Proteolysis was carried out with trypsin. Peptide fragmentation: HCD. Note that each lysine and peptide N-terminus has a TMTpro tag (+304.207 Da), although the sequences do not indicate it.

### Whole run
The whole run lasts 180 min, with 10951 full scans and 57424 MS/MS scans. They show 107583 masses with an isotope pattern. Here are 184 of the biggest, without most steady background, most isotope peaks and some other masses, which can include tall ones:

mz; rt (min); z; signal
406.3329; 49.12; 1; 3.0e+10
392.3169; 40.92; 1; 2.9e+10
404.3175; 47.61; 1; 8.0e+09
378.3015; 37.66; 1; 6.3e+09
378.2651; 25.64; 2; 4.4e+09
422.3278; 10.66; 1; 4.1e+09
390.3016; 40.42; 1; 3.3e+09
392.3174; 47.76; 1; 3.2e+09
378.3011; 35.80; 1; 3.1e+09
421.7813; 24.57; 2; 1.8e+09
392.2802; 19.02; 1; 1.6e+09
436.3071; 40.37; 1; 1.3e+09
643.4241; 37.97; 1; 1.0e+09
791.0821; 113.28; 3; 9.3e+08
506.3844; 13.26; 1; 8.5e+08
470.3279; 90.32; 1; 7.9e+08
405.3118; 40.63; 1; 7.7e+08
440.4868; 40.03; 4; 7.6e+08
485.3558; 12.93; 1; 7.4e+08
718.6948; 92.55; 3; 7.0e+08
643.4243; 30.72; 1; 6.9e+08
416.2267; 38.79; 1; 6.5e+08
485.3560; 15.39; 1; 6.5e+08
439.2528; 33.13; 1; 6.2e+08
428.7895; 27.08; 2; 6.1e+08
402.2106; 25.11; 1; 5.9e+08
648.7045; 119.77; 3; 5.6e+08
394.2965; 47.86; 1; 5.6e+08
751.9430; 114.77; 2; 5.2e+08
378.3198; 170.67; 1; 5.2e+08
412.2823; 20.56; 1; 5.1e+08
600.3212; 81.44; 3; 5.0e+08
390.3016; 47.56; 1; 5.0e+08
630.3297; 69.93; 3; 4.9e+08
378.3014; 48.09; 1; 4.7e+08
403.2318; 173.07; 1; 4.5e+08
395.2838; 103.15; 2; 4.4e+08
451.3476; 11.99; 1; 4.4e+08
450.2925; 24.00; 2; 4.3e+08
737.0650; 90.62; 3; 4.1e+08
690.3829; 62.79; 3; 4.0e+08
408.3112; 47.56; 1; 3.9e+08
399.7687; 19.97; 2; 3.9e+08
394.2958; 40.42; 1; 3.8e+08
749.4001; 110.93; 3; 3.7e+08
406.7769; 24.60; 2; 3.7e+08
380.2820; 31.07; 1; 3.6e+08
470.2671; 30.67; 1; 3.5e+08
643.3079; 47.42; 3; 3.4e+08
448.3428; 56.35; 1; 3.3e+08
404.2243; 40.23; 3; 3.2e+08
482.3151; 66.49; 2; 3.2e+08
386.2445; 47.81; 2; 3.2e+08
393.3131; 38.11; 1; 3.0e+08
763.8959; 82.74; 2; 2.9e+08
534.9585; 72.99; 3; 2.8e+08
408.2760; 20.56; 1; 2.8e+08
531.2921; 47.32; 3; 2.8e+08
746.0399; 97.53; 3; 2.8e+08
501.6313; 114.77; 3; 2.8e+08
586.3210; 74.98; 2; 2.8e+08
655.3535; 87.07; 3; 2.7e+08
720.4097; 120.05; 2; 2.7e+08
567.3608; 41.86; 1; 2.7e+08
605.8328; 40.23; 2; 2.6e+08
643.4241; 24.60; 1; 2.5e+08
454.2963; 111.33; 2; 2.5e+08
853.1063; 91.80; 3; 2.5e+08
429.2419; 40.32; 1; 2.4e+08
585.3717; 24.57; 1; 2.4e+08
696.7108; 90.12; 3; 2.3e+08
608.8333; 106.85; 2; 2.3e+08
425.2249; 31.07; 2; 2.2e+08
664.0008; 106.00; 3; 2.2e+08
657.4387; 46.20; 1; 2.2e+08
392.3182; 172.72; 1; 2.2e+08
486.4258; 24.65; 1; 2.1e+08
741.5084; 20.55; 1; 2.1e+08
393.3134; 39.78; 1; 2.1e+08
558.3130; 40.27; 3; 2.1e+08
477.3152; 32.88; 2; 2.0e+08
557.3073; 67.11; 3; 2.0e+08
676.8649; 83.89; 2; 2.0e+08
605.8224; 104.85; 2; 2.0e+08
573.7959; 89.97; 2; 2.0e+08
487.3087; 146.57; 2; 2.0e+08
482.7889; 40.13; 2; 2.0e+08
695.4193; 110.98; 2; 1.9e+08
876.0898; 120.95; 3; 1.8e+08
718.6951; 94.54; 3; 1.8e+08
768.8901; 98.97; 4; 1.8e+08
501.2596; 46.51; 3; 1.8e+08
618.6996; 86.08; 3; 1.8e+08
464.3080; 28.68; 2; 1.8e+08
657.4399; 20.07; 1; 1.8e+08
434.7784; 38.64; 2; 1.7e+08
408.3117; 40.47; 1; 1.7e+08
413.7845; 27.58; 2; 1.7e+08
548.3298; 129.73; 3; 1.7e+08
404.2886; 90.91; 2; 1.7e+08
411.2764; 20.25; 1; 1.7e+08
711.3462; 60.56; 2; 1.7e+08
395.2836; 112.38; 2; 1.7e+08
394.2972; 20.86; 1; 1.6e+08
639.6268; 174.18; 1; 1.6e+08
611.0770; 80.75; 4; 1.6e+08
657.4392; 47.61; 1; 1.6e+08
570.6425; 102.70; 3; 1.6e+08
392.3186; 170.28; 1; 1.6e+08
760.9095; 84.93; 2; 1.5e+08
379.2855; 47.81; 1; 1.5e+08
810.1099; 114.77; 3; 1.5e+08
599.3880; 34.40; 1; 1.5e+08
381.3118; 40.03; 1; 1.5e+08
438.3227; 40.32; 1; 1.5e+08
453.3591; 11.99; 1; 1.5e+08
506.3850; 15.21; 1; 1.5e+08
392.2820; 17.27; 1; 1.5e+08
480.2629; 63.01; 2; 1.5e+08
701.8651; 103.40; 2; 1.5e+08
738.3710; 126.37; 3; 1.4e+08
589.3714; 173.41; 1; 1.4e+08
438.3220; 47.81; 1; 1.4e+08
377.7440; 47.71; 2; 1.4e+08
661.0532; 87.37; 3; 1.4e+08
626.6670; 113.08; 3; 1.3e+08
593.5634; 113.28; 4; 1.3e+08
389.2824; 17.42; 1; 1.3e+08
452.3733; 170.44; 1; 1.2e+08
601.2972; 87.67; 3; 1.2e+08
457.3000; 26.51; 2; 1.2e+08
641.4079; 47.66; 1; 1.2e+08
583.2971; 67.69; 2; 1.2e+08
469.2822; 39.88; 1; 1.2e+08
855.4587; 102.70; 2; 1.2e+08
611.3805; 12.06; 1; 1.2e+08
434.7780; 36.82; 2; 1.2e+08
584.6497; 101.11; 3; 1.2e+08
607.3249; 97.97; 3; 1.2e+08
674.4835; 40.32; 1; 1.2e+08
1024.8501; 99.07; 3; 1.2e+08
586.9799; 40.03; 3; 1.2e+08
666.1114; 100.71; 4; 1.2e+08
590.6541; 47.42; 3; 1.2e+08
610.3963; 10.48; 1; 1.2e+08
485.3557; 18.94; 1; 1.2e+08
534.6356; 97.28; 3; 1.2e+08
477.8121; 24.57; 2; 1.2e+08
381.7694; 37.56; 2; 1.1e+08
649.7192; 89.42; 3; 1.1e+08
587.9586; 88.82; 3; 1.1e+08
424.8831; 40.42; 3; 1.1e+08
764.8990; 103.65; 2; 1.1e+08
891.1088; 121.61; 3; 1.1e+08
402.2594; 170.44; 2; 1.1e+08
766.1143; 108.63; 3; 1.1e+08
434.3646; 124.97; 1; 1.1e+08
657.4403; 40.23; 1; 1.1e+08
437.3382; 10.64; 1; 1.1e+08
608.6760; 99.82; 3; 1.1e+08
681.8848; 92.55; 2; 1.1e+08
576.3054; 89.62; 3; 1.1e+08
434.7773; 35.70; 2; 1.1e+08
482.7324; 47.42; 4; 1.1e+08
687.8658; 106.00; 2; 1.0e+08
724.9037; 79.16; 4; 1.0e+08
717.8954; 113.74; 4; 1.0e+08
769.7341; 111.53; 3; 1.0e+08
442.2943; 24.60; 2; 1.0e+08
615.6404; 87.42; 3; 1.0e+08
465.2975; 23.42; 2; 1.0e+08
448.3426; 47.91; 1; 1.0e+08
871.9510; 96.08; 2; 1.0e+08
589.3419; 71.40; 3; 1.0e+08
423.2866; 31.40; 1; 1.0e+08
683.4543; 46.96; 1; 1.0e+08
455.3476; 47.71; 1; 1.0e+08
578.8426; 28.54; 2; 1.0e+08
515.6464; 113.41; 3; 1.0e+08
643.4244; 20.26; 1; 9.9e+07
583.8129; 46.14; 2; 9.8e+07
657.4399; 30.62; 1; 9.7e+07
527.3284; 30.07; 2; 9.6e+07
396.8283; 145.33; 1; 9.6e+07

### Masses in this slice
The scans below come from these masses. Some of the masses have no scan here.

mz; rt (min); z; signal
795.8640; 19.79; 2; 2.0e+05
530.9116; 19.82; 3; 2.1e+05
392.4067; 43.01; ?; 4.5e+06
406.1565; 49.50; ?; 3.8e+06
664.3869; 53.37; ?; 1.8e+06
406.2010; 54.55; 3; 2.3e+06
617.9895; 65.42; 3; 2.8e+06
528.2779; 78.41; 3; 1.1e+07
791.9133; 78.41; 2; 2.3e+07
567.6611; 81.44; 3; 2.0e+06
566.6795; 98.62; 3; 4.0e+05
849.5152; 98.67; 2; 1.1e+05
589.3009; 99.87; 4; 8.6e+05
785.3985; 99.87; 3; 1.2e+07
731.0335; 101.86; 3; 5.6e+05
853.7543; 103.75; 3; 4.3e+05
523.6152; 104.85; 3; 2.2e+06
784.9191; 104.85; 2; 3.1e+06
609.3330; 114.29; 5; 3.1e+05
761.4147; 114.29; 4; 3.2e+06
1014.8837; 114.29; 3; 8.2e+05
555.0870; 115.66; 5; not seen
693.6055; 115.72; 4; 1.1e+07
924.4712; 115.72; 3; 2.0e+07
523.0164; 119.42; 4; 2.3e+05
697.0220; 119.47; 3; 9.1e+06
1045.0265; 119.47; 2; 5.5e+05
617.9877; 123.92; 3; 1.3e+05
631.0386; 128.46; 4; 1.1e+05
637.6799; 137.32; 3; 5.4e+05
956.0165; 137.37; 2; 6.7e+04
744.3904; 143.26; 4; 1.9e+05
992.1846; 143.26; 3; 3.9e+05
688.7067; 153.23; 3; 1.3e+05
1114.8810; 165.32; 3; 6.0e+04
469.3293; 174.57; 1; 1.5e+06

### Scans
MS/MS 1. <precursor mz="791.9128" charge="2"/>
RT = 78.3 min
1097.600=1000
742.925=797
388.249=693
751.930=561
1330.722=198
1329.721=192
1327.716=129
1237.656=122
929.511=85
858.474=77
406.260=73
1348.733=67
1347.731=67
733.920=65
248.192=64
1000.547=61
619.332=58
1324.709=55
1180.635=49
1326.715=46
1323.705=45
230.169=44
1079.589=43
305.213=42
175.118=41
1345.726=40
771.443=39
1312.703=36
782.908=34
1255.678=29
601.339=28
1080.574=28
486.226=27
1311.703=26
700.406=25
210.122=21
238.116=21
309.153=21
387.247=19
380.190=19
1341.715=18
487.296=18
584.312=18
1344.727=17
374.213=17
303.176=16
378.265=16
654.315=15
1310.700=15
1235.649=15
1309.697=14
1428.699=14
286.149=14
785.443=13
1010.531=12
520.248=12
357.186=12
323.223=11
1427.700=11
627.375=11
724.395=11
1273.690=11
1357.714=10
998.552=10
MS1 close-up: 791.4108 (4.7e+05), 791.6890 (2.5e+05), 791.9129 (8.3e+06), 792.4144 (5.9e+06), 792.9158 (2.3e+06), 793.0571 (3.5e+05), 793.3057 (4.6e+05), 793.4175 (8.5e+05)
Matched peaks:
175.118,y1+ +R
303.176,y3+ +GA
374.213,y4+ +A
487.296,y5+ +L
601.339,y6+ +N
700.406,y7+ +V
771.443,y8+ +A
858.474,y9+ +S
929.511,y10+ +A
1000.547,y11+ +A
1097.600,y12+ +P
486.226,b1+ +T[+79.9663]
654.315,b3+ +PA
286.149,y3-NH3+
357.186,y4-NH3+
584.312,y6-NH3+
1079.589,y12-H2O+
1080.574,y12-NH3+
627.375,b4-H3PO4+
785.443,b6-H3PO4+
998.552,b8-H3PO4+
742.925,precursor-H3PO4++
782.908,precursor-H2O++
305.213,whole tag
Possible peptides: {"T[+79.9663]PAASAVNLAGAR": "99%"}

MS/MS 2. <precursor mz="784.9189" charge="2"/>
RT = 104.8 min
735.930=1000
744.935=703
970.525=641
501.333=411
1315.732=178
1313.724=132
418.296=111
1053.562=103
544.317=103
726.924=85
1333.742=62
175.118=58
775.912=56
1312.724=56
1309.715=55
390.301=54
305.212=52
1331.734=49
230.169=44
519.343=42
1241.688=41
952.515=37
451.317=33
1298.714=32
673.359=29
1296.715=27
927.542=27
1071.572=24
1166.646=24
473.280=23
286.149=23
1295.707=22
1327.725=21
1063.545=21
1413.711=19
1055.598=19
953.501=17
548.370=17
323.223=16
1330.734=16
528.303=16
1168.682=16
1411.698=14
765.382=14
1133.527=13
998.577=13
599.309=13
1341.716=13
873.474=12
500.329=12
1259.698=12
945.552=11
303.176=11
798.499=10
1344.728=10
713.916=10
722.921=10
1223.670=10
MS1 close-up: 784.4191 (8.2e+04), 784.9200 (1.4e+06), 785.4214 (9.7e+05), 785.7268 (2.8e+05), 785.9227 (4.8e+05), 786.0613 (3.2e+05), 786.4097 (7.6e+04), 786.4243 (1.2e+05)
Matched peaks:
175.118,y1+ +R
303.176,y2+ +Q
473.280,y4+ +GL
544.317,y5+ +A
673.359,y6+ +E
873.474,y8+ +SL
970.525,y9+ +P
418.296,b1+ +L
599.309,b2+ +T[+79.9663]
286.149,y2-NH3+
952.515,y9-H2O+
953.501,y9-NH3+
1053.562,y10-H3PO4+
1133.527,y10-H2O+
501.333,b2-H3PO4+
765.382,b4-H2O+
798.499,b5-H3PO4+
927.542,b6-H3PO4+
998.577,b7-H3PO4+
1055.598,b8-H3PO4+
1168.682,b9-H3PO4+
390.301,a1+
735.930,precursor-H3PO4++
775.912,precursor-H2O++
305.212,whole tag
Possible peptides: {"LT[+79.9663]PSLEAGLQR": "99%"}

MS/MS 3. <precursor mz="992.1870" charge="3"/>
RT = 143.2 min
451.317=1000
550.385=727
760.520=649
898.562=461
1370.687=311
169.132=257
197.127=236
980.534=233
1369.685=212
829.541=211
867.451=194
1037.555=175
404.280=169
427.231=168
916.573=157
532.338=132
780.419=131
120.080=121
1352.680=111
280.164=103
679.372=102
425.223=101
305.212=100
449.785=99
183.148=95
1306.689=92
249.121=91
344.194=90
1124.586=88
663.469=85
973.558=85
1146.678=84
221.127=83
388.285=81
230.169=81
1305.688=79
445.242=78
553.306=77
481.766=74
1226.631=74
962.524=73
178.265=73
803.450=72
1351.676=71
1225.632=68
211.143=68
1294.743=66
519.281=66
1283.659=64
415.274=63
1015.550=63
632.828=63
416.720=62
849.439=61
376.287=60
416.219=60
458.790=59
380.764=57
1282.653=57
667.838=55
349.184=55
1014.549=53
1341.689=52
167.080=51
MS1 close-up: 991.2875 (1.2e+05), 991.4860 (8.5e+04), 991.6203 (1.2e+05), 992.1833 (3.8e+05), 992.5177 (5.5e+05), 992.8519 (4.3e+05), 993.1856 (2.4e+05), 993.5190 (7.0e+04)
Matched peaks:
451.317,y1+ +K
550.385,y2+ +V
663.469,y3+ +I
760.520,y4+ +P
380.764,y4++
1014.549,y6+ +SS[+79.9663]
404.280,b1+ +V
532.338,b2+ +Q
679.372,b3+ +M[+15.9949]
780.419,b4+ +T
867.451,b5+ +S
980.534,b6+ +L
1037.555,b7+ +G
1124.586,b8+ +S
1225.632,b9+ +T
1282.653,b10+ +G
1369.685,b11+ +S
829.541,y5-H3PO4+
415.274,y5-H3PO4++
916.573,y6-H3PO4+
458.790,y6-H3PO4++
803.450,b5-CH4SO+
849.439,b5-H2O+
962.524,b6-H2O+
973.558,b7-CH4SO+
1305.688,b11-CH4SO+
1351.676,b11-H2O+
376.287,a1+
1341.689,a11+
169.132,internal-PV-CO
183.148,internal-PI-CO
197.127,internal-PV
211.143,internal-PI
221.127,internal-FT-CO
249.121,internal-FT
344.194,internal-PVF
445.242,internal-PVFT
120.080,imm(F)
305.212,whole tag
1015.550,y6+ 13C
1226.631,b9+ 13C
1283.659,b10+ 13C
1306.689,b11-CH4SO+ 13C
1352.680,b11-H2O+ 13C
1370.687,b11+ 13C
Possible peptides: {"VQM[+15.9949]TSLGSTGSPVFTFSS[+79.9663]PIVK": "98%"}

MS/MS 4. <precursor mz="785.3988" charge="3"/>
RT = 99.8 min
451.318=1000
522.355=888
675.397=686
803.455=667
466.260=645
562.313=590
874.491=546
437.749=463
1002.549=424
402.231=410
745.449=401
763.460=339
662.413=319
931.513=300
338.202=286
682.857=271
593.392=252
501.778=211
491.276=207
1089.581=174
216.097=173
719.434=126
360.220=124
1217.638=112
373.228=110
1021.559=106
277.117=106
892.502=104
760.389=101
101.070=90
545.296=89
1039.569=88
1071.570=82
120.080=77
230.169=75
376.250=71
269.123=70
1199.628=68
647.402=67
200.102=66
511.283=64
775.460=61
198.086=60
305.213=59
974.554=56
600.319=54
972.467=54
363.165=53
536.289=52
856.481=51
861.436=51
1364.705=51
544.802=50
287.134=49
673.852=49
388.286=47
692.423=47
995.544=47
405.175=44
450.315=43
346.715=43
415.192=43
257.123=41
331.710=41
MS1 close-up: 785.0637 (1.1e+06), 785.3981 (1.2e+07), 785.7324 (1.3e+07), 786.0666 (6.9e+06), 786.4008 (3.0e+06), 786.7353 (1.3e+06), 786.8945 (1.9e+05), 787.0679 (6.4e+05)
Matched peaks:
451.318,y1+ +K
522.355,y2+ +A
593.392,y3+ +A
760.389,y4+ +S[+79.9663]
861.436,y5+ +T
376.250,b1+ +A
491.276,b2+ +D
562.313,b3+ +A
675.397,b4+ +L
803.455,b5+ +Q
874.491,b6+ +A
931.513,b7+ +G
1002.549,b8+ +A
1089.581,b9+ +S
1217.638,b10+ +Q
1364.705,b11+ +F
662.413,y4-H3PO4+
331.710,y4-H3PO4++
763.460,y5-H3PO4+
892.502,y6-H3PO4+
972.467,y6-H2O+
1039.569,y7-H3PO4+
856.481,b6-H2O+
1071.570,b9-H2O+
1199.628,b10-H2O+
647.402,a4+
775.460,a5+
974.554,a8+
198.086,internal-SQ-H2O
200.102,internal-QA
216.097,internal-SQ
257.123,internal-QAG
269.123,internal-ASQ-H2O
277.117,internal-FE
287.134,internal-ASQ
363.165,internal-SQF
405.175,internal-QFE
101.070,imm(Q)
120.080,imm(F)
305.213,whole tag
Possible peptides: {"ADALQAGASQFETS[+79.9663]AAK": "99%"}

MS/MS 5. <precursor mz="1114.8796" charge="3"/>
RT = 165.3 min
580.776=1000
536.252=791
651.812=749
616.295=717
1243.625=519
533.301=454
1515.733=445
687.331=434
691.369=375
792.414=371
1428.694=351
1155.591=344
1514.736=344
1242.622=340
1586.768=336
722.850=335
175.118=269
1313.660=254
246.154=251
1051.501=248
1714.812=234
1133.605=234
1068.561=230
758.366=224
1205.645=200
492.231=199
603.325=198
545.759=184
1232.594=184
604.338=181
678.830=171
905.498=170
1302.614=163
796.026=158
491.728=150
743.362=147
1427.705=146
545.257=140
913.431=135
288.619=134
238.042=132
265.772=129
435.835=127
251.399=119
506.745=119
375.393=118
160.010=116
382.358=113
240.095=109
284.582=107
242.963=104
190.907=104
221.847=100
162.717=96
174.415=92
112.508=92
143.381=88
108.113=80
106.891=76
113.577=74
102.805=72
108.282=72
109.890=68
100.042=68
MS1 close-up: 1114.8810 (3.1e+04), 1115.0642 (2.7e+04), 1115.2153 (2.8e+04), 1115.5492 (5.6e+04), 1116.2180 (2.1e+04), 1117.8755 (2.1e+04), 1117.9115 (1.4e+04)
Matched peaks:
175.118,y1+ +R
246.154,y2+ +A
533.301,y5+ +SSL
604.338,y6+ +A
691.369,y7+ +S
792.414,y8+ +T
905.498,y9+ +L
1068.561,y10+ +Y
1155.591,y11+ +S
1242.622,y12+ +S
1313.660,y13+ +A
1427.705,y14+ +N
1514.736,y15+ +S
1714.812,y17+ +EA
743.362,b4+
1302.614,b11+
1515.733,b14+ +AAA
913.431,b6-H2O+
1133.605,b10-H3PO4+
1243.625,y12+ 13C
Possible peptides: {"S[+79.9663]GTISTSAAAAAAALEASNASSYLTSASSLAR": "80%", "SGT[+79.9663]ISTSAAAAAAALEASNASSYLTSASSLAR": "10%"}

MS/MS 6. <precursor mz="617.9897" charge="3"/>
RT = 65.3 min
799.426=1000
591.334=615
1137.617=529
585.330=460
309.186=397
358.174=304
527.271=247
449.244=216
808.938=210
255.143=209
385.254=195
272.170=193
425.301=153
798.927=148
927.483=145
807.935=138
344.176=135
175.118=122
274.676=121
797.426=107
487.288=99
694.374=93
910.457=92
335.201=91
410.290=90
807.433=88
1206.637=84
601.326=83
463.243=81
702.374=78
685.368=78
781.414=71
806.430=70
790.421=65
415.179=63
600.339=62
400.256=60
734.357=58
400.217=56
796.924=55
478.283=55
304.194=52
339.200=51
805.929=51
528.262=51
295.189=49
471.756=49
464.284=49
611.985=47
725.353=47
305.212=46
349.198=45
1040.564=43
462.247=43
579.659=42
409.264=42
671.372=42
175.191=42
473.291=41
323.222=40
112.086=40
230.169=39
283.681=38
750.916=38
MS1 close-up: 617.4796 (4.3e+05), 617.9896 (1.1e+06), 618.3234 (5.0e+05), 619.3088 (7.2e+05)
Matched peaks:
175.118,y1+ +R
272.170,y2+ +P
385.254,y3+ +I
601.326,y5+ +SE
702.374,y6+ +T
799.426,y7+ +P
400.217,y7++
927.483,y8+ +Q
1040.564,y9+ +L
1137.617,y10+ +P
274.676,b2++ +SR
358.174,b3++ +S[+79.9663]
463.243,b5++ +PL
527.271,b6++ +Q
734.357,b10++
255.143,y2-NH3+
781.414,y7-H2O+
910.457,y8-NH3+
1206.637,y11-H3PO4+
309.186,b3-H3PO4++
478.283,b6-H3PO4++
685.368,b10-H3PO4++
725.353,b10-H2O++
585.330,precursor-H3PO4+++
611.985,precursor-H2O+++
339.200,internal-PLQ
415.179,internal-PTSE
528.262,internal-PTSEI
112.086,imm(R-NH3)
305.212,whole tag
Possible peptides: {"SRS[+79.9663]PLQPTSEIPR": "99%"}

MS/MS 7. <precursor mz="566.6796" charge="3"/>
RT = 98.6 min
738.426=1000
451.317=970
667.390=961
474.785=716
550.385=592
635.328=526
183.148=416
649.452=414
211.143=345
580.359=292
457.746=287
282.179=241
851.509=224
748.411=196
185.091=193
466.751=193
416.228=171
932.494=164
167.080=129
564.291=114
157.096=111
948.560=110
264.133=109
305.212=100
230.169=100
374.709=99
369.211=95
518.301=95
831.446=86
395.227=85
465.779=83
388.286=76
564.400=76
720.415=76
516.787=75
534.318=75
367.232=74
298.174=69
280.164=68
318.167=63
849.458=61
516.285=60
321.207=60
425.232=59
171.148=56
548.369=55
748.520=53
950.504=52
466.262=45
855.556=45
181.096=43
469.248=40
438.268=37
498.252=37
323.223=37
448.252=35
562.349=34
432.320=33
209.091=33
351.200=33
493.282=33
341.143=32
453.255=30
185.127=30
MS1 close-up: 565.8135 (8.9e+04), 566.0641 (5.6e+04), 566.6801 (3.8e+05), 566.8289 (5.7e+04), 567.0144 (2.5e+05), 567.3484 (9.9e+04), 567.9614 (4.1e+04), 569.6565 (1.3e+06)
Matched peaks:
451.317,y1+ +K
550.385,y2+ +V
649.452,y3+ +V
748.520,y4+ +V
564.291,b3+ +SGD
635.328,b4+ +A
748.411,b5+ +L
849.458,b6+ +T
950.504,b7+ +T
831.446,b6-H2O+
932.494,b7-H2O+
720.415,a5+
305.212,whole tag
Possible peptides: {"SGDALTTVVVK": "99%"}

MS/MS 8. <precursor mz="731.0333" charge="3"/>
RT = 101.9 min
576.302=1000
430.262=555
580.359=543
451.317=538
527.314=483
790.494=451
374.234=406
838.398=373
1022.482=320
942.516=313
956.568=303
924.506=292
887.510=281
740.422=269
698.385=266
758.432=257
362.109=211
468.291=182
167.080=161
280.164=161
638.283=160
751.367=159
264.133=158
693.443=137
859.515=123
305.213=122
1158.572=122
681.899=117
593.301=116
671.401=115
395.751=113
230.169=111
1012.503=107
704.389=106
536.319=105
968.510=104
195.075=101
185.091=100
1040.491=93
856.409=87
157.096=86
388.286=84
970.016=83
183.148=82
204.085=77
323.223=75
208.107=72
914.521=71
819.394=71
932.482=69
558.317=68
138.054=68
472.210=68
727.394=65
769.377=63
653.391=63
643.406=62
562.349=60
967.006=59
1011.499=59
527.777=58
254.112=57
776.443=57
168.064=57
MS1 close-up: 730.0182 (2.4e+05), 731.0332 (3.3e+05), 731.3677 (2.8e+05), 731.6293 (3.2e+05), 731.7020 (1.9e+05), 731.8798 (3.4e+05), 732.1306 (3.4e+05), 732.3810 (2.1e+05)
Matched peaks:
451.317,y1+ +K
580.359,y2+ +E
693.443,y3+ +I
790.494,y4+ +P
395.751,y4++
527.777,y6++ +PS[+79.9663]
576.302,y7++ +P
472.210,b1+ +S[+79.9663]
769.377,b4+ +PSL
856.409,b5+ +S
1040.491,b7+ +PS
562.349,y2-H2O+
859.515,y5-H3PO4+
430.262,y5-H3PO4++
956.568,y6-H3PO4+
527.314,y7-H3PO4++
558.317,b3-H3PO4+
638.283,b3-H2O+
671.401,b4-H3PO4+
751.367,b4-H2O+
758.432,b5-H3PO4+
838.398,b5-H2O+
942.516,b7-H3PO4+
1022.482,b7-H2O+
1012.503,a7+
157.096,internal-PS-CO
167.080,internal-PS-H2O
185.091,internal-PS
362.109,internal-PPS[+79.9663]
305.213,whole tag
Possible peptides: {"S[+79.9663]PSLSPSPPS[+79.9663]PIEK": "70%", "S[+79.9663]PSLSPSPPS[+79.9663]PLEK": "30%"}

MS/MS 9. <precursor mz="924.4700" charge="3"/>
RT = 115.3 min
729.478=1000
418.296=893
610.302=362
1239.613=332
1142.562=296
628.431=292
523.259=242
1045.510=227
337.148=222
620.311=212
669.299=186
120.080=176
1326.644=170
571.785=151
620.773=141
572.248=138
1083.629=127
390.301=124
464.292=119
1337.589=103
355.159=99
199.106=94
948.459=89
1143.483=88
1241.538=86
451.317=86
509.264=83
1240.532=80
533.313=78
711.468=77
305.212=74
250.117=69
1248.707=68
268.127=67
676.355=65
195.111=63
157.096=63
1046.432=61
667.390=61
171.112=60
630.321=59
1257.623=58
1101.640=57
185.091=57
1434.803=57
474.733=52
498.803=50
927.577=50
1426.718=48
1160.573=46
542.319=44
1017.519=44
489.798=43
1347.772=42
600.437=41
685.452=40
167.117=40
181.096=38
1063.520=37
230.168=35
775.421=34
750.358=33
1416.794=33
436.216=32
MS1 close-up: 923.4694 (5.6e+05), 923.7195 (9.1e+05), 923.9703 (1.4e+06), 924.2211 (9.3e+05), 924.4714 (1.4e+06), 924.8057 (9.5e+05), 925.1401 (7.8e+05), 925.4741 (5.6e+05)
Matched peaks:
610.302,y5+
1046.432,y9+
1143.483,y10+ +P
572.248,y10++
1240.532,y11+ +P
620.773,y11++
1337.589,y12+ +P
669.299,y12++
418.296,b1+ +I
628.431,b3+ +PI
729.478,b4+ +T
927.577,b6+ +PT
1101.640,b8+ +SS
1248.707,b9+ +F
1347.772,b10+ +V
1434.803,b11+ +S
750.358,y7-H3PO4+
948.459,y9-H3PO4+
474.733,y9-H3PO4++
1045.510,y10-H3PO4+
523.259,y10-H3PO4++
1142.562,y11-H3PO4+
571.785,y11-H3PO4++
1239.613,y12-H3PO4+
620.311,y12-H3PO4++
1326.644,y13-H3PO4+
711.468,b4-H2O+
1083.629,b8-H2O+
1416.794,b11-H2O+
390.301,a1+
600.437,a3+
157.096,internal-SP-CO
167.117,internal-PP-CO
171.112,internal-TP-CO
181.096,internal-TP-H2O
185.091,internal-SP
195.111,internal-PP
199.106,internal-TP
120.080,imm(F)
305.212,whole tag
1241.538,y11+ 13C
Possible peptides: {"IPITPTSSFVSPPPPTAS[+79.9663]PHSNR": "95%"}

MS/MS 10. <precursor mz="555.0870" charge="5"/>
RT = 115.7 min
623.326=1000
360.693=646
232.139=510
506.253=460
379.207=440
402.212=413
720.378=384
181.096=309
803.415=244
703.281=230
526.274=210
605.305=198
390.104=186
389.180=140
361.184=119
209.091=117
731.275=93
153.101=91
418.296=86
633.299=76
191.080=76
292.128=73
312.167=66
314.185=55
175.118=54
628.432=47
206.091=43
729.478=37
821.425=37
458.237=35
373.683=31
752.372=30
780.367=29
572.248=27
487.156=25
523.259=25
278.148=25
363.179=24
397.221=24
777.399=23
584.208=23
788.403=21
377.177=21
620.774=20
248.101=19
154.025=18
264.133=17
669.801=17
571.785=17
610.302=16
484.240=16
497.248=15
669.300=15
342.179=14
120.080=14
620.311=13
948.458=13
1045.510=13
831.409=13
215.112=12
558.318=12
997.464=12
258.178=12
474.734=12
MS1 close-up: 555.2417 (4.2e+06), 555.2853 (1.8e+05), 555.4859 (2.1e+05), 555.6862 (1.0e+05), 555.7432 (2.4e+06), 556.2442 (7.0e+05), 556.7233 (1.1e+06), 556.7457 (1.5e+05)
The same neutral mass as scan 9, in a different charge state and at about the same time. The peaks in common include scan 9's b1+, b3+, b4+, y5+, y10++, y11++ and y12++.
Matched peaks:
175.118,y1+ +R
610.302,y5+
572.248,y10++
620.774,y11++ +P
669.300,y12++ +P
418.296,b1+ +I
628.432,b3+ +PI
729.478,b4+ +T
948.458,y9-H3PO4+
474.734,y9-H3PO4++
1045.510,y10-H3PO4+
523.259,y10-H3PO4++
571.785,y11-H3PO4++
620.311,y12-H3PO4++
120.080,imm(F)
669.801,y12++ 13C
Possible peptides: {"IPITPTSSFVSPPPPTAS[+79.9663]PHSNR": "80%", "IPITPTSSFVSPPPPT[+79.9663]ASPHSNR": "5%"}

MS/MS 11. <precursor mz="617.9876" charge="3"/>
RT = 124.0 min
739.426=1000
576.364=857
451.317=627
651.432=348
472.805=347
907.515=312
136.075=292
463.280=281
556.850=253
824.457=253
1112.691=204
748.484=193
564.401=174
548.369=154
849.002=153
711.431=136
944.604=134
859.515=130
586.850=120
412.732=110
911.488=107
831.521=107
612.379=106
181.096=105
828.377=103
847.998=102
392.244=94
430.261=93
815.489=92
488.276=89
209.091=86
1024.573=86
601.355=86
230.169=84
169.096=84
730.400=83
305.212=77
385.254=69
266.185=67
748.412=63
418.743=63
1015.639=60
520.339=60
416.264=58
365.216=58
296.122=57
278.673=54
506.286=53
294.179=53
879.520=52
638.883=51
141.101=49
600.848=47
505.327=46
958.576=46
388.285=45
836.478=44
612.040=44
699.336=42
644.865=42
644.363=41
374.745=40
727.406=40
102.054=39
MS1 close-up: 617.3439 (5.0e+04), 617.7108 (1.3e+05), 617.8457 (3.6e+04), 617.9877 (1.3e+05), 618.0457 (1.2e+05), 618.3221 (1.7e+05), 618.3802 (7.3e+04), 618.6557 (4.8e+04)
Matched peaks: none made
Possible peptides: unidentified

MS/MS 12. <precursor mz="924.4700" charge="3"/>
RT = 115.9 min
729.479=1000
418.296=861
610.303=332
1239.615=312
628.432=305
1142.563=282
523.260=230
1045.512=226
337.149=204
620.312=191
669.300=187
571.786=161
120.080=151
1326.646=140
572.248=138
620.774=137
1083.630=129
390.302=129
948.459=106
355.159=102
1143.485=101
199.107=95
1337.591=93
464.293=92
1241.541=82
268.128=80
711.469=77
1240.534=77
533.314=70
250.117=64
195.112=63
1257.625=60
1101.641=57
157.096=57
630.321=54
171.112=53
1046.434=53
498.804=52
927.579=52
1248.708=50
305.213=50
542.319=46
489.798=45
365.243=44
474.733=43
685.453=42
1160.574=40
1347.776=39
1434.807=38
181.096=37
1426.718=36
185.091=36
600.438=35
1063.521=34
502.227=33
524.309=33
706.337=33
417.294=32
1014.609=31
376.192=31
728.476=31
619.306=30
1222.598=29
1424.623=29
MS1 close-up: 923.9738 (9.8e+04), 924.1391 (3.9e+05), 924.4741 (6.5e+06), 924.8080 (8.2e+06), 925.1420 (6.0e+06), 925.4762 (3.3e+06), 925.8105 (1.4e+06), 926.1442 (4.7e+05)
Same precursor as scan 9. Recurring here: that scan's y5+, y9+, y10+, y10++, y11+, y11++, y12+ and y12++.
Matched peaks:
376.192,y3+ +SNR
610.303,y5+ +PH
1046.434,y9+
1143.485,y10+ +P
572.248,y10++
1240.534,y11+ +P
620.774,y11++
1337.591,y12+ +P
669.300,y12++
1424.623,y13+ +S
418.296,b1+ +I
628.432,b3+ +PI
729.479,b4+ +T
927.579,b6+ +PT
1014.609,b7+ +S
1101.641,b8+ +S
1248.708,b9+ +F
1347.776,b10+ +V
1434.807,b11+ +S
948.459,y9-H3PO4+
474.733,y9-H3PO4++
1045.512,y10-H3PO4+
523.260,y10-H3PO4++
1142.563,y11-H3PO4+
571.786,y11-H3PO4++
1239.615,y12-H3PO4+
620.312,y12-H3PO4++
1326.646,y13-H3PO4+
711.469,b4-H2O+
1083.630,b8-H2O+
390.302,a1+
600.438,a3+
157.096,internal-SP-CO
171.112,internal-TP-CO
181.096,internal-TP-H2O
185.091,internal-SP
195.112,internal-PP
199.107,internal-TP
619.306,internal-PTSSFV
120.080,imm(F)
305.213,whole tag
1241.541,y11+ 13C
Possible peptides: {"IPITPTSSFVSPPPPTAS[+79.9663]PHSNR": "90%", "IPITPTSSFVSPPPPT[+79.9663]ASPHSNR": "5%"}

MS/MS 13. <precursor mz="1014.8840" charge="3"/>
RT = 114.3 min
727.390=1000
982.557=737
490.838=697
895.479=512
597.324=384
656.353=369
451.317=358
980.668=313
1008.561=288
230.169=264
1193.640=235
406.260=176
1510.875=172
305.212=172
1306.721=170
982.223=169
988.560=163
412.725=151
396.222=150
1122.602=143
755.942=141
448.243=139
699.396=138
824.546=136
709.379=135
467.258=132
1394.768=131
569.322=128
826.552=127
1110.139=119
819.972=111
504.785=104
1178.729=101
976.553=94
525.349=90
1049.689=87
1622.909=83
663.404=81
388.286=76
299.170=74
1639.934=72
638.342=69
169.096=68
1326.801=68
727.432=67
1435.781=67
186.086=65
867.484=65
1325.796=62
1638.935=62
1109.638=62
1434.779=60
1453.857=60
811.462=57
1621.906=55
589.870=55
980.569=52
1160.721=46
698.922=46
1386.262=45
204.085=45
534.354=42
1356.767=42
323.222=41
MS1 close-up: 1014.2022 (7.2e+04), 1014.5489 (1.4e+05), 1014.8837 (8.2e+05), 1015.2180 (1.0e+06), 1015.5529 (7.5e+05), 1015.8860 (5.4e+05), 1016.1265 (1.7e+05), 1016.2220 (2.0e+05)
Matched peaks:
451.317,y1+ +K
980.668,y3+ +PK
490.838,y3++
406.260,b1+ +T
569.322,b2+ +Y
656.353,b3+ +S
727.390,b4+ +A
895.479,b6+ +PA
1008.561,b7+ +I
1122.602,b8+ +N
1193.640,b9+ +A
1306.721,b10+ +I
1434.779,b11+ +Q
1049.689,y4-H3PO4+
525.349,y4-H3PO4++
1178.729,y5-H3PO4+
589.870,y5-H3PO4++
1325.796,y6-H3PO4+
663.404,y6-H3PO4++
698.922,y7-H3PO4++
1453.857,y8-H3PO4+
727.432,y8-H3PO4++
1510.875,y9-H3PO4+
755.942,y9-H3PO4++
1638.935,y10-H3PO4+
819.972,y10-H3PO4++
1109.638,y16-H3PO4++
638.342,b3-H2O+
709.379,b4-H2O+
699.396,a4+
867.484,a6+
980.569,a7+
982.223,precursor-H3PO4+++
169.096,internal-AP
186.086,internal-NA
299.170,internal-AIN
396.222,internal-PAIN
467.258,internal-PAINA
305.212,whole tag
1110.139,y16-H3PO4++ 13C
1326.801,y6-H3PO4+ 13C
1435.781,b11+ 13C
1639.934,y10-H3PO4+ 13C
Possible peptides: {"TYSAPAINAIQGGAFES[+79.9663]PKK": "99%"}

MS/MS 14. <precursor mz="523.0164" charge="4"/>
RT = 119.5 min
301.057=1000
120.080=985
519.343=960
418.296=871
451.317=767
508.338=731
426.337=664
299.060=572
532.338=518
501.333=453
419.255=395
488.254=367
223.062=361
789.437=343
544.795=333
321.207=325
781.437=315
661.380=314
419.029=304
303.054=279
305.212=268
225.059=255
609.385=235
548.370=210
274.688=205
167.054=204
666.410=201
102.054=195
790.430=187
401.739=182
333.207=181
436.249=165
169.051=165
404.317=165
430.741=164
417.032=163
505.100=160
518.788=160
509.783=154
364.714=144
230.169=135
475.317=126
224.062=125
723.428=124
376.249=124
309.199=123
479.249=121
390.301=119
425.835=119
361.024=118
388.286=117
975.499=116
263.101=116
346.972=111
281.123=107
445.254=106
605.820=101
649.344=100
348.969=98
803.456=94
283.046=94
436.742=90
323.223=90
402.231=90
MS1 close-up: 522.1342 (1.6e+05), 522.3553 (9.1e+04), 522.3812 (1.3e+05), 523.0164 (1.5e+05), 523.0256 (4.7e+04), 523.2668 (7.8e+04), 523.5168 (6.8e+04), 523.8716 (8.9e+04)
Matched peaks:
451.317,y1+ +K
508.338,y2+ +G
609.385,y3+ +T
723.428,y4+ +N
418.296,b1+ +L
519.343,b2+ +T
666.410,b3+ +F
781.437,b4+ +D
803.456,y5-NH3+
401.739,y5-H2O++
402.231,y5-NH3++
445.254,y6-H3PO4++
518.788,y7-H3PO4++
605.820,y9-H3PO4++
501.333,b2-H2O+
390.301,a1+
120.080,imm(F)
305.212,whole tag
Possible peptides: {"LTFDSSFS[+79.9663]PNTGK": "95%"}

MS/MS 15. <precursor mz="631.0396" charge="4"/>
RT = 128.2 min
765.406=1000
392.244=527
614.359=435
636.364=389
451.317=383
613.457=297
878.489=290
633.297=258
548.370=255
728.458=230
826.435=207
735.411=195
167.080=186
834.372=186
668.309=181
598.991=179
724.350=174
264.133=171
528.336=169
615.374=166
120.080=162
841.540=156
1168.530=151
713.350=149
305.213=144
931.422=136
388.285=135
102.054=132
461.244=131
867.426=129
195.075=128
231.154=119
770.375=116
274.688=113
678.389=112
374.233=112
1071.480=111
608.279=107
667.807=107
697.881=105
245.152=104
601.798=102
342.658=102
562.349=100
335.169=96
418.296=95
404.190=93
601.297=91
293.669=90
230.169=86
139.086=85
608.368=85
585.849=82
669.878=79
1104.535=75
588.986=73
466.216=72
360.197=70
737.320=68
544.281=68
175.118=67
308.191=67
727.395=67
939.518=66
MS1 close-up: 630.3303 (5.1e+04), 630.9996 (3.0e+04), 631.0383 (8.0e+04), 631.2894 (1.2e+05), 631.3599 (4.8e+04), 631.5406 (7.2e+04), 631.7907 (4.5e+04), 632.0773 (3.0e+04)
Matched peaks:
175.118,y1+ +R
360.197,y3+ +GQ
461.244,y4+ +T
608.279,y5+ +M[+15.9949]
737.320,y6+ +E
834.372,y7+ +P
931.422,y8+ +P
466.216,y8++
392.244,b1+ +S
636.364,b3+ +PF
765.406,b4+ +E
878.489,b5+ +I
544.281,y5-CH4SO+
770.375,y7-CH4SO+
867.426,y8-CH4SO+
1071.480,y10-H3PO4+
1168.530,y11-H3PO4+
633.297,y12-H3PO4++
608.368,a3+
102.054,imm(E)
120.080,imm(F)
305.213,whole tag
Possible peptides: {"SPFEIIS[+79.9663]PPAS[+79.9663]PPEM[+15.9949]TGQR": "95%"}

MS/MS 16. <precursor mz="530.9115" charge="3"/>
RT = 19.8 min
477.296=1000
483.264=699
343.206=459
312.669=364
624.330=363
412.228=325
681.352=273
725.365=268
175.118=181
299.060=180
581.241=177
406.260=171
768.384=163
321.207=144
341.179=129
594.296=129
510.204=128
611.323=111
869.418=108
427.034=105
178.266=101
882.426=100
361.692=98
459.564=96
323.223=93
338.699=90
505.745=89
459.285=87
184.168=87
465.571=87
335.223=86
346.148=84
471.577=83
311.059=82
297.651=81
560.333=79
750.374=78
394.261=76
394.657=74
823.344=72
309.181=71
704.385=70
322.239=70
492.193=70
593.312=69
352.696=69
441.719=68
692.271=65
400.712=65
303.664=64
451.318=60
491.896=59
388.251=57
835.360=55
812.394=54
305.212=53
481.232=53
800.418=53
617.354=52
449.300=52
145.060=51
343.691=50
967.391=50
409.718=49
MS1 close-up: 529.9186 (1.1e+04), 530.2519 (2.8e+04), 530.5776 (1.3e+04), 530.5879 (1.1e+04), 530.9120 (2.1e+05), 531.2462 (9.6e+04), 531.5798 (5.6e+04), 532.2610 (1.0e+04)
Matched peaks:
175.118,y1+ +R
343.206,y3+ +PA
510.204,y4+ +S[+79.9663]
581.241,y5+ +A
823.344,y7+ +NQ
967.391,y9+ +GS
406.260,b1+ +T
477.296,b2+ +A
624.330,b3+ +M[+15.9949]
681.352,b4+ +G
768.384,b5+ +S
882.426,b6+ +N
412.228,y4-H3PO4+
492.193,y4-H2O+
483.264,y5-H3PO4+
611.323,y6-H3PO4+
692.271,y6-NH3+
346.148,y6-H2O++
725.365,y7-H3PO4+
812.394,y8-H3PO4+
869.418,y9-H3PO4+
459.285,b2-H2O+
560.333,b3-CH4SO+
617.354,b4-CH4SO+
704.385,b5-CH4SO+
750.374,b5-H2O+
449.300,a2+
145.060,internal-GS
305.212,whole tag
Possible peptides: {"TAM[+15.9949]GSNQAS[+79.9663]PAR": "98%"}

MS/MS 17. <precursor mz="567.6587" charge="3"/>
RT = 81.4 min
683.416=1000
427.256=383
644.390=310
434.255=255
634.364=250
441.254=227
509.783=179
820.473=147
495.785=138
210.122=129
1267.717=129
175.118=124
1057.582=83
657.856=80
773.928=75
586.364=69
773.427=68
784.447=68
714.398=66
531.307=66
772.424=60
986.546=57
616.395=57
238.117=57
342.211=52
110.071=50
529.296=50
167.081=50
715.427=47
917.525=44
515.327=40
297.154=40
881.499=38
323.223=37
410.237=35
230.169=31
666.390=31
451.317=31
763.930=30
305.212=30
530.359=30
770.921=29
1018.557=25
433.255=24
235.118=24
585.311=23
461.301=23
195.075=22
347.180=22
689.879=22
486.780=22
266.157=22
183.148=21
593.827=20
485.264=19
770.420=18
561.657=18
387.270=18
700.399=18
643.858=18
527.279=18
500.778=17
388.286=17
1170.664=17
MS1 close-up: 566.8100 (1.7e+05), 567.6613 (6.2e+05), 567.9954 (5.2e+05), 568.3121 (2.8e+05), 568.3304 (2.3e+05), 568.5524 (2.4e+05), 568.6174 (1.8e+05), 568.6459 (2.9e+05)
Matched peaks:
175.118,y1+ +R
387.270,y3+ +LV
515.327,y4+ +Q
586.364,y5+ +A
683.416,y6+ +P
342.211,y6++
820.473,y7+ +H
917.525,y8+ +P
986.546,y9+ +S[-18.0106]
1057.582,y10+ +A
529.296,y10++
1170.664,y11+ +L
1267.717,y12+ +P
634.364,y12++
434.255,b1+ +E
531.307,b2+ +P
644.390,b3+ +L
715.427,b4+ +A
784.447,b5+ +S[-18.0106]
881.499,b6+ +P
1018.557,b7+ +H
509.783,b7++
593.827,b9++ +PA
657.856,b10++ +Q
714.398,b11++ +L
763.930,b12++ +V
666.390,y6-NH3+
485.264,y9-NH3++
500.778,b7-H2O++
616.395,a3+
561.657,precursor-H2O+++
167.081,internal-S[-18.0106]P
235.118,internal-PH
238.117,internal-AS[-18.0106]P
297.154,internal-PAQ
410.237,internal-PAQL
585.311,internal-PLAS[-18.0106]PH
110.071,imm(H)
305.212,whole tag
Possible peptides: {"EPLAS[-18.0106]PHPAQLVR": "90%"}

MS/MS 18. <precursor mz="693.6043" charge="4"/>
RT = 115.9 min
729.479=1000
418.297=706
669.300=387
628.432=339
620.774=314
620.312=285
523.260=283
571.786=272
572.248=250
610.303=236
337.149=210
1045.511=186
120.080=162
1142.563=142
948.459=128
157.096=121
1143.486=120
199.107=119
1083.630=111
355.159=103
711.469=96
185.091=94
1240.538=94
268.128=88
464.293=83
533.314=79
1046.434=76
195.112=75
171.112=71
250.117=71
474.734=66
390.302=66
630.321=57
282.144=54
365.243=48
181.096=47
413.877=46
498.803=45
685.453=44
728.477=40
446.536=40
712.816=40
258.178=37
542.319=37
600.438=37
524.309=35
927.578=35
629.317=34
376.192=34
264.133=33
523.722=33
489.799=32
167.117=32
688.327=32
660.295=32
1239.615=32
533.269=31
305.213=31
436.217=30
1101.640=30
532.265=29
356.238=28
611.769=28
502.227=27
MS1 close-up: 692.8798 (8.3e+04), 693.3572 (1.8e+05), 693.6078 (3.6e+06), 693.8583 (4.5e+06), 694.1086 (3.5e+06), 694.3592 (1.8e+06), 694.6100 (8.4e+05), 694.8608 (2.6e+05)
Same neutral mass as scan 9, in a different charge state. Shared peaks include that scan's b8+, y5+, y9+, y10+, y10++, y11+, y11++ and y12++.
Matched peaks:
376.192,y3+ +SNR
610.303,y5+ +PH
1046.434,y9+
523.722,y9++
1143.486,y10+ +P
572.248,y10++
1240.538,y11+ +P
620.774,y11++
669.300,y12++ +P
446.536,y12+++
712.816,y13++ +S
418.297,b1+ +I
628.432,b3+ +PI
729.479,b4+ +T
927.578,b6+ +PT
1101.640,b8+ +SS
948.459,y9-H3PO4+
474.734,y9-H3PO4++
1045.511,y10-H3PO4+
523.260,y10-H3PO4++
1142.563,y11-H3PO4+
571.786,y11-H3PO4++
611.769,y11-H2O++
1239.615,y12-H3PO4+
620.312,y12-H3PO4++
660.295,y12-H2O++
711.469,b4-H2O+
1083.630,b8-H2O+
390.302,a1+
600.438,a3+
157.096,internal-SP-CO
167.117,internal-PP-CO
171.112,internal-TP-CO
181.096,internal-TP-H2O
185.091,internal-SP
195.112,internal-PP
199.107,internal-TP
264.133,internal-SPP-H2O
282.144,internal-SPP
120.080,imm(F)
305.213,whole tag
Possible peptides: {"IPITPTSSFVSPPPPTAS[+79.9663]PHSNR": "85%", "IPITPTSSFVSPPPPT[+79.9663]ASPHSNR": "10%"}

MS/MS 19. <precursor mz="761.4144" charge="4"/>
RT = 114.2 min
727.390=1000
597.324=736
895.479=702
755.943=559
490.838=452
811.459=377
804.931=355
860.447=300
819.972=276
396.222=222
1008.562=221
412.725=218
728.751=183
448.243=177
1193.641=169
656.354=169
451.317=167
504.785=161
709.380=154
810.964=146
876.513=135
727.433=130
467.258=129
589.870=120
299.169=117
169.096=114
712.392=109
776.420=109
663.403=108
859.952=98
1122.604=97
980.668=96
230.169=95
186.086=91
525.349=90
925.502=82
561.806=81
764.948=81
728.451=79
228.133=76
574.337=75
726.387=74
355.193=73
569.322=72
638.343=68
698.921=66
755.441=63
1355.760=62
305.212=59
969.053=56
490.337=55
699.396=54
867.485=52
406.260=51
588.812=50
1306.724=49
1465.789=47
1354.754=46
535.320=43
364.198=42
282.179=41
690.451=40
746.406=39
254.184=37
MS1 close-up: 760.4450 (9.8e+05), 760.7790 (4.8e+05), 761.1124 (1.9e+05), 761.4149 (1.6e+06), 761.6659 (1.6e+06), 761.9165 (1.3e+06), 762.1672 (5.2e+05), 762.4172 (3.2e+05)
The same neutral mass as scan 13, in a different charge state and at about the same time. Shared peaks include scan 13's b6+, b7+, b8+, b9+, b10+, y1+, y3+ and y3++.
Matched peaks:
451.317,y1+ +K
980.668,y3+ +PK
490.838,y3++
574.337,y4++ +S[+79.9663]
712.392,y6++ +FE
776.420,y8++ +GA
804.931,y9++ +G
925.502,y11++ +IQ
406.260,b1+ +T
569.322,b2+ +Y
656.354,b3+ +S
727.390,b4+ +A
895.479,b6+ +PA
1008.562,b7+ +I
1122.604,b8+ +N
1193.641,b9+ +A
1306.724,b10+ +I
525.349,y4-H3PO4++
589.870,y5-H3PO4++
663.403,y6-H3PO4++
698.921,y7-H3PO4++
727.433,y8-H3PO4++
755.943,y9-H3PO4++
819.972,y10-H3PO4++
859.952,y10-H2O++
860.447,y10-NH3++
876.513,y11-H3PO4++
969.053,y13-H3PO4++
638.343,b3-H2O+
709.380,b4-H2O+
699.396,a4+
867.485,a6+
169.096,internal-AP
186.086,internal-NA
228.133,internal-IN
282.179,internal-PAI
299.169,internal-AIN
396.222,internal-PAIN
467.258,internal-PAINA
305.212,whole tag
Possible peptides: {"TYSAPAINAIQGGAFES[+79.9663]PKK": "99%"}

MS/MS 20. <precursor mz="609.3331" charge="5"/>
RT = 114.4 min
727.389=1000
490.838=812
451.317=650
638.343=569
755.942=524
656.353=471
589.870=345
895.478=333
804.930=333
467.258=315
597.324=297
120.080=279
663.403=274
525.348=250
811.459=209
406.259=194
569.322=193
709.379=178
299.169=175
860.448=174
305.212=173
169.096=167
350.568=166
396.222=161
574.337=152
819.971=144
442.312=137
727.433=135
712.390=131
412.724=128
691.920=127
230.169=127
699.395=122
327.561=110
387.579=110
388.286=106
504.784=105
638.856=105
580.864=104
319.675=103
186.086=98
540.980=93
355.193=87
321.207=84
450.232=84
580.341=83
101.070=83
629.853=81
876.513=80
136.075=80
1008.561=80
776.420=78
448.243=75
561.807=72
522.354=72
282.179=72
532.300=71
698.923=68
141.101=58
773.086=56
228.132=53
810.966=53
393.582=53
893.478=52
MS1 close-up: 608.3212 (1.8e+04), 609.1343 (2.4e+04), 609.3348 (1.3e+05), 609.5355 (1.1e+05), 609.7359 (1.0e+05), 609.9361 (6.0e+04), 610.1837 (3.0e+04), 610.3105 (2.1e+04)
Same neutral mass as scan 19, in a different charge state and at about the same time. Shared peaks include scan 19's b6+, b7+, y1+, y3++, y4++, y6++, y8++ and y9++.
Matched peaks:
451.317,y1+ +K
442.312,y2++ +K
490.838,y3++ +P
327.561,y3+++
574.337,y4++ +S[+79.9663]
638.856,y5++ +E
712.390,y6++ +F
776.420,y8++ +GA
804.930,y9++ +G
406.259,b1+ +T
569.322,b2+ +Y
656.353,b3+ +S
727.389,b4+ +A
895.478,b6+ +PA
1008.561,b7+ +I
525.348,y4-H3PO4++
589.870,y5-H3PO4++
629.853,y5-H2O++
663.403,y6-H3PO4++
698.923,y7-H3PO4++
727.433,y8-H3PO4++
755.942,y9-H3PO4++
819.971,y10-H3PO4++
860.448,y10-NH3++
876.513,y11-H3PO4++
638.343,b3-H2O+
709.379,b4-H2O+
699.395,a4+
141.101,internal-AP-CO
169.096,internal-AP
186.086,internal-NA
228.132,internal-IN
282.179,internal-PAI
299.169,internal-AIN
396.222,internal-PAIN
467.258,internal-PAINA
580.341,internal-PAINAI
101.070,imm(Q)
120.080,imm(F)
136.075,imm(Y)
305.212,whole tag
Possible peptides: {"TYSAPAINAIQGGAFES[+79.9663]PKK": "99%"}

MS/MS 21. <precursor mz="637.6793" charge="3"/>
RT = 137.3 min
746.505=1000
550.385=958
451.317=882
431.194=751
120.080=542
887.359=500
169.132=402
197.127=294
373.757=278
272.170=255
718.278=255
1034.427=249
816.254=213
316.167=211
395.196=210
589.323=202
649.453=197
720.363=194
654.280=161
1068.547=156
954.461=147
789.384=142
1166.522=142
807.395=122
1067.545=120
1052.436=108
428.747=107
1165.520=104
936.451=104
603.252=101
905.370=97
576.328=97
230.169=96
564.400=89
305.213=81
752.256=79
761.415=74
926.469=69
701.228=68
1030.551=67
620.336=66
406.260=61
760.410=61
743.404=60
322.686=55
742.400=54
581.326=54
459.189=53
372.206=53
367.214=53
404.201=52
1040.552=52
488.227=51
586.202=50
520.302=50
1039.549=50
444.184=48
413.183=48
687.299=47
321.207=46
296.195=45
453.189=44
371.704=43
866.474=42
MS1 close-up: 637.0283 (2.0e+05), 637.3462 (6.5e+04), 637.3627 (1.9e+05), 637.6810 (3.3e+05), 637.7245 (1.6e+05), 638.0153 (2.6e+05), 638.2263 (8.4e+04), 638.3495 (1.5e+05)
Matched peaks:
451.317,y1+ +K
550.385,y2+ +V
649.453,y3+ +V
746.505,y4+ +P
373.757,y4++
406.260,b1+ +T
520.302,b2+ +N
687.299,b3+ +S[+79.9663]
905.370,b5+ +MS
1052.436,b6+ +F
1165.520,b7+ +L
589.323,b3-H3PO4+
720.363,b4-H3PO4+
807.395,b5-H3PO4+
887.359,b5-H2O+
954.461,b6-H3PO4+
1034.427,b6-H2O+
1067.545,b7-H3PO4+
169.132,internal-PV-CO
197.127,internal-PV
296.195,internal-PVV
120.080,imm(F)
305.213,whole tag
1068.547,b7-H3PO4+ 13C
1166.522,b7+ 13C
Possible peptides: {"TNS[+79.9663]MSFLPVVK": "99%"}

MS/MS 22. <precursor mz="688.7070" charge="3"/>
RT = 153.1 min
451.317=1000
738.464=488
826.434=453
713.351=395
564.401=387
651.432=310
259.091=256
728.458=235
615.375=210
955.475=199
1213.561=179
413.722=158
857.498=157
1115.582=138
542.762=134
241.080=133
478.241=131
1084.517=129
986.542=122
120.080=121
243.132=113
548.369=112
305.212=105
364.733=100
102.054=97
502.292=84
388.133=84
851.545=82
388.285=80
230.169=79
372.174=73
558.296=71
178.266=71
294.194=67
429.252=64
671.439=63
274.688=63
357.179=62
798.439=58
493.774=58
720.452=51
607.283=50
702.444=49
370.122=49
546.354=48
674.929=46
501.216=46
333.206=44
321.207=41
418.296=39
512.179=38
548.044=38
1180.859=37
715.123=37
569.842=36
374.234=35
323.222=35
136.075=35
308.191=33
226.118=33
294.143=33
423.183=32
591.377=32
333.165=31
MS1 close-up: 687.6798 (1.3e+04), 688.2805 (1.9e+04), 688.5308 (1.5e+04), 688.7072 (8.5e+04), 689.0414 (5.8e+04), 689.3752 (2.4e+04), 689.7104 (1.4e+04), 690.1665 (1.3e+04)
Matched peaks:
451.317,y1+ +K
564.401,y2+ +L
651.432,y3+ +S
738.464,y4+ +S
851.545,y5+ +L
713.351,b3+ +S[+79.9663]QL
826.434,b4+ +L
955.475,b5+ +E
1084.517,b6+ +E
1213.561,b7+ +E
720.452,y4-H2O+
502.292,b2-H3PO4+
615.375,b3-H3PO4+
728.458,b4-H3PO4+
857.498,b5-H3PO4+
986.542,b6-H3PO4+
1115.582,b7-H3PO4+
798.439,a4+
241.080,internal-EE-H2O
243.132,internal-LE
259.091,internal-EE
370.122,internal-EEE-H2O
372.174,internal-LEE
388.133,internal-EEE
501.216,internal-LEEE
102.054,imm(E)
305.212,whole tag
Possible peptides: {"S[+79.9663]QLLEEELSSLK": "99%"}

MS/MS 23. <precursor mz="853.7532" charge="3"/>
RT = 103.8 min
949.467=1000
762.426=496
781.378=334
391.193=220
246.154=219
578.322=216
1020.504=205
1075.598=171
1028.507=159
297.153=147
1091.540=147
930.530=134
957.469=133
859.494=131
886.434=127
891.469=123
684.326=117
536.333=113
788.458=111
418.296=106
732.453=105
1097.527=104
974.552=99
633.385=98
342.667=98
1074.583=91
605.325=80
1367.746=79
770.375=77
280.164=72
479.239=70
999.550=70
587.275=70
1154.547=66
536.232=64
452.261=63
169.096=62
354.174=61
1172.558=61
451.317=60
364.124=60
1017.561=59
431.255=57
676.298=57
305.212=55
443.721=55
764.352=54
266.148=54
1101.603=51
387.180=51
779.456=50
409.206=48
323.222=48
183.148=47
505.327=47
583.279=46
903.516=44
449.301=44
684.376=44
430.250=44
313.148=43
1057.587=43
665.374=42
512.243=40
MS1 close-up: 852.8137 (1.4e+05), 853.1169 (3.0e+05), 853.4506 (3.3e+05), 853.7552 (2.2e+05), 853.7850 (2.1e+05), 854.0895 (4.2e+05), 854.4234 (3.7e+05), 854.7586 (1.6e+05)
Matched peaks:
246.154,y2+ +AR
587.275,y5+ +PED
684.326,y6+ +P
342.667,y6++
781.378,y7+ +P
391.193,y7++
949.467,y9+ +PA
1020.504,y10+ +A
1091.540,y11+ +A
676.298,b3+ +GS[+79.9663]F
886.434,b5+ +PL
957.469,b6+ +A
1028.507,b7+ +A
1172.558,b9+ +SG
764.352,y7-NH3+
431.255,b2-H3PO4+
578.322,b3-H3PO4+
788.458,b5-H3PO4+
859.494,b6-H3PO4+
930.530,b7-H3PO4+
1017.561,b8-H3PO4+
1097.527,b8-H2O+
1074.583,b9-H3PO4+
1154.547,b9-H2O+
169.096,internal-PA
266.148,internal-PAP
297.153,internal-PAQ
313.148,internal-ASGP
354.174,internal-GPAQ
536.232,internal-PPPED
305.212,whole tag
Possible peptides: {"GS[+79.9663]FPLAASGPAQAAPAPPPEDAR": "98%"}

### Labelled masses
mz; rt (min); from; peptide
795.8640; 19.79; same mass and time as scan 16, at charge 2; TAM[+15.9949]GSNQAS[+79.9663]PAR
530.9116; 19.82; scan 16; TAM[+15.9949]GSNQAS[+79.9663]PAR
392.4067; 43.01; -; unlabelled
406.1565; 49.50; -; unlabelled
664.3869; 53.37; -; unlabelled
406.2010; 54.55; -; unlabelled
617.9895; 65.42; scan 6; SRS[+79.9663]PLQPTSEIPR
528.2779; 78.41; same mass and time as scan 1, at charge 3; T[+79.9663]PAASAVNLAGAR
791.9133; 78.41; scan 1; T[+79.9663]PAASAVNLAGAR
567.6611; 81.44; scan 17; EPLAS[-18.0106]PHPAQLVR
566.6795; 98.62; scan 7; SGDALTTVVVK
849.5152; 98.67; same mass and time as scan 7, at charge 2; SGDALTTVVVK
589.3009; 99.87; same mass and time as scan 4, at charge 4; ADALQAGASQFETS[+79.9663]AAK
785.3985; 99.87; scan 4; ADALQAGASQFETS[+79.9663]AAK
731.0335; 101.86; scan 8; S[+79.9663]PSLSPSPPS[+79.9663]PIEK (I or L uncertain)
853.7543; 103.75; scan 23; GS[+79.9663]FPLAASGPAQAAPAPPPEDAR
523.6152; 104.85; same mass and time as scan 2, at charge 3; LT[+79.9663]PSLEAGLQR
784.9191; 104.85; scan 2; LT[+79.9663]PSLEAGLQR
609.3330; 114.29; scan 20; TYSAPAINAIQGGAFES[+79.9663]PKK
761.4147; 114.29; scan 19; TYSAPAINAIQGGAFES[+79.9663]PKK
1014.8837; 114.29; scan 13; TYSAPAINAIQGGAFES[+79.9663]PKK
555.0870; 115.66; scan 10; IPITPTSSFVSPPPPTAS[+79.9663]PHSNR (site uncertain)
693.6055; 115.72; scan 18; IPITPTSSFVSPPPPTAS[+79.9663]PHSNR (site uncertain)
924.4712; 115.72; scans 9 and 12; IPITPTSSFVSPPPPTAS[+79.9663]PHSNR
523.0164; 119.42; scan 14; LTFDSSFS[+79.9663]PNTGK
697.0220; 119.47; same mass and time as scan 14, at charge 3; LTFDSSFS[+79.9663]PNTGK
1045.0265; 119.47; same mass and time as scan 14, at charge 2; LTFDSSFS[+79.9663]PNTGK
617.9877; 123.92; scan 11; unlabelled
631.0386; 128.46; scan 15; SPFEIIS[+79.9663]PPAS[+79.9663]PPEM[+15.9949]TGQR
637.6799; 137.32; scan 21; TNS[+79.9663]MSFLPVVK
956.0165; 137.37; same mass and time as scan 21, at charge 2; TNS[+79.9663]MSFLPVVK
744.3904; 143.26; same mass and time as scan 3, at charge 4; VQM[+15.9949]TSLGSTGSPVFTFSS[+79.9663]PIVK
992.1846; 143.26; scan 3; VQM[+15.9949]TSLGSTGSPVFTFSS[+79.9663]PIVK
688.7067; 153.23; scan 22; S[+79.9663]QLLEEELSSLK
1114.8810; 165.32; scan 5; S[+79.9663]GTISTSAAAAAAALEASNASSYLTSASSLAR (site uncertain)
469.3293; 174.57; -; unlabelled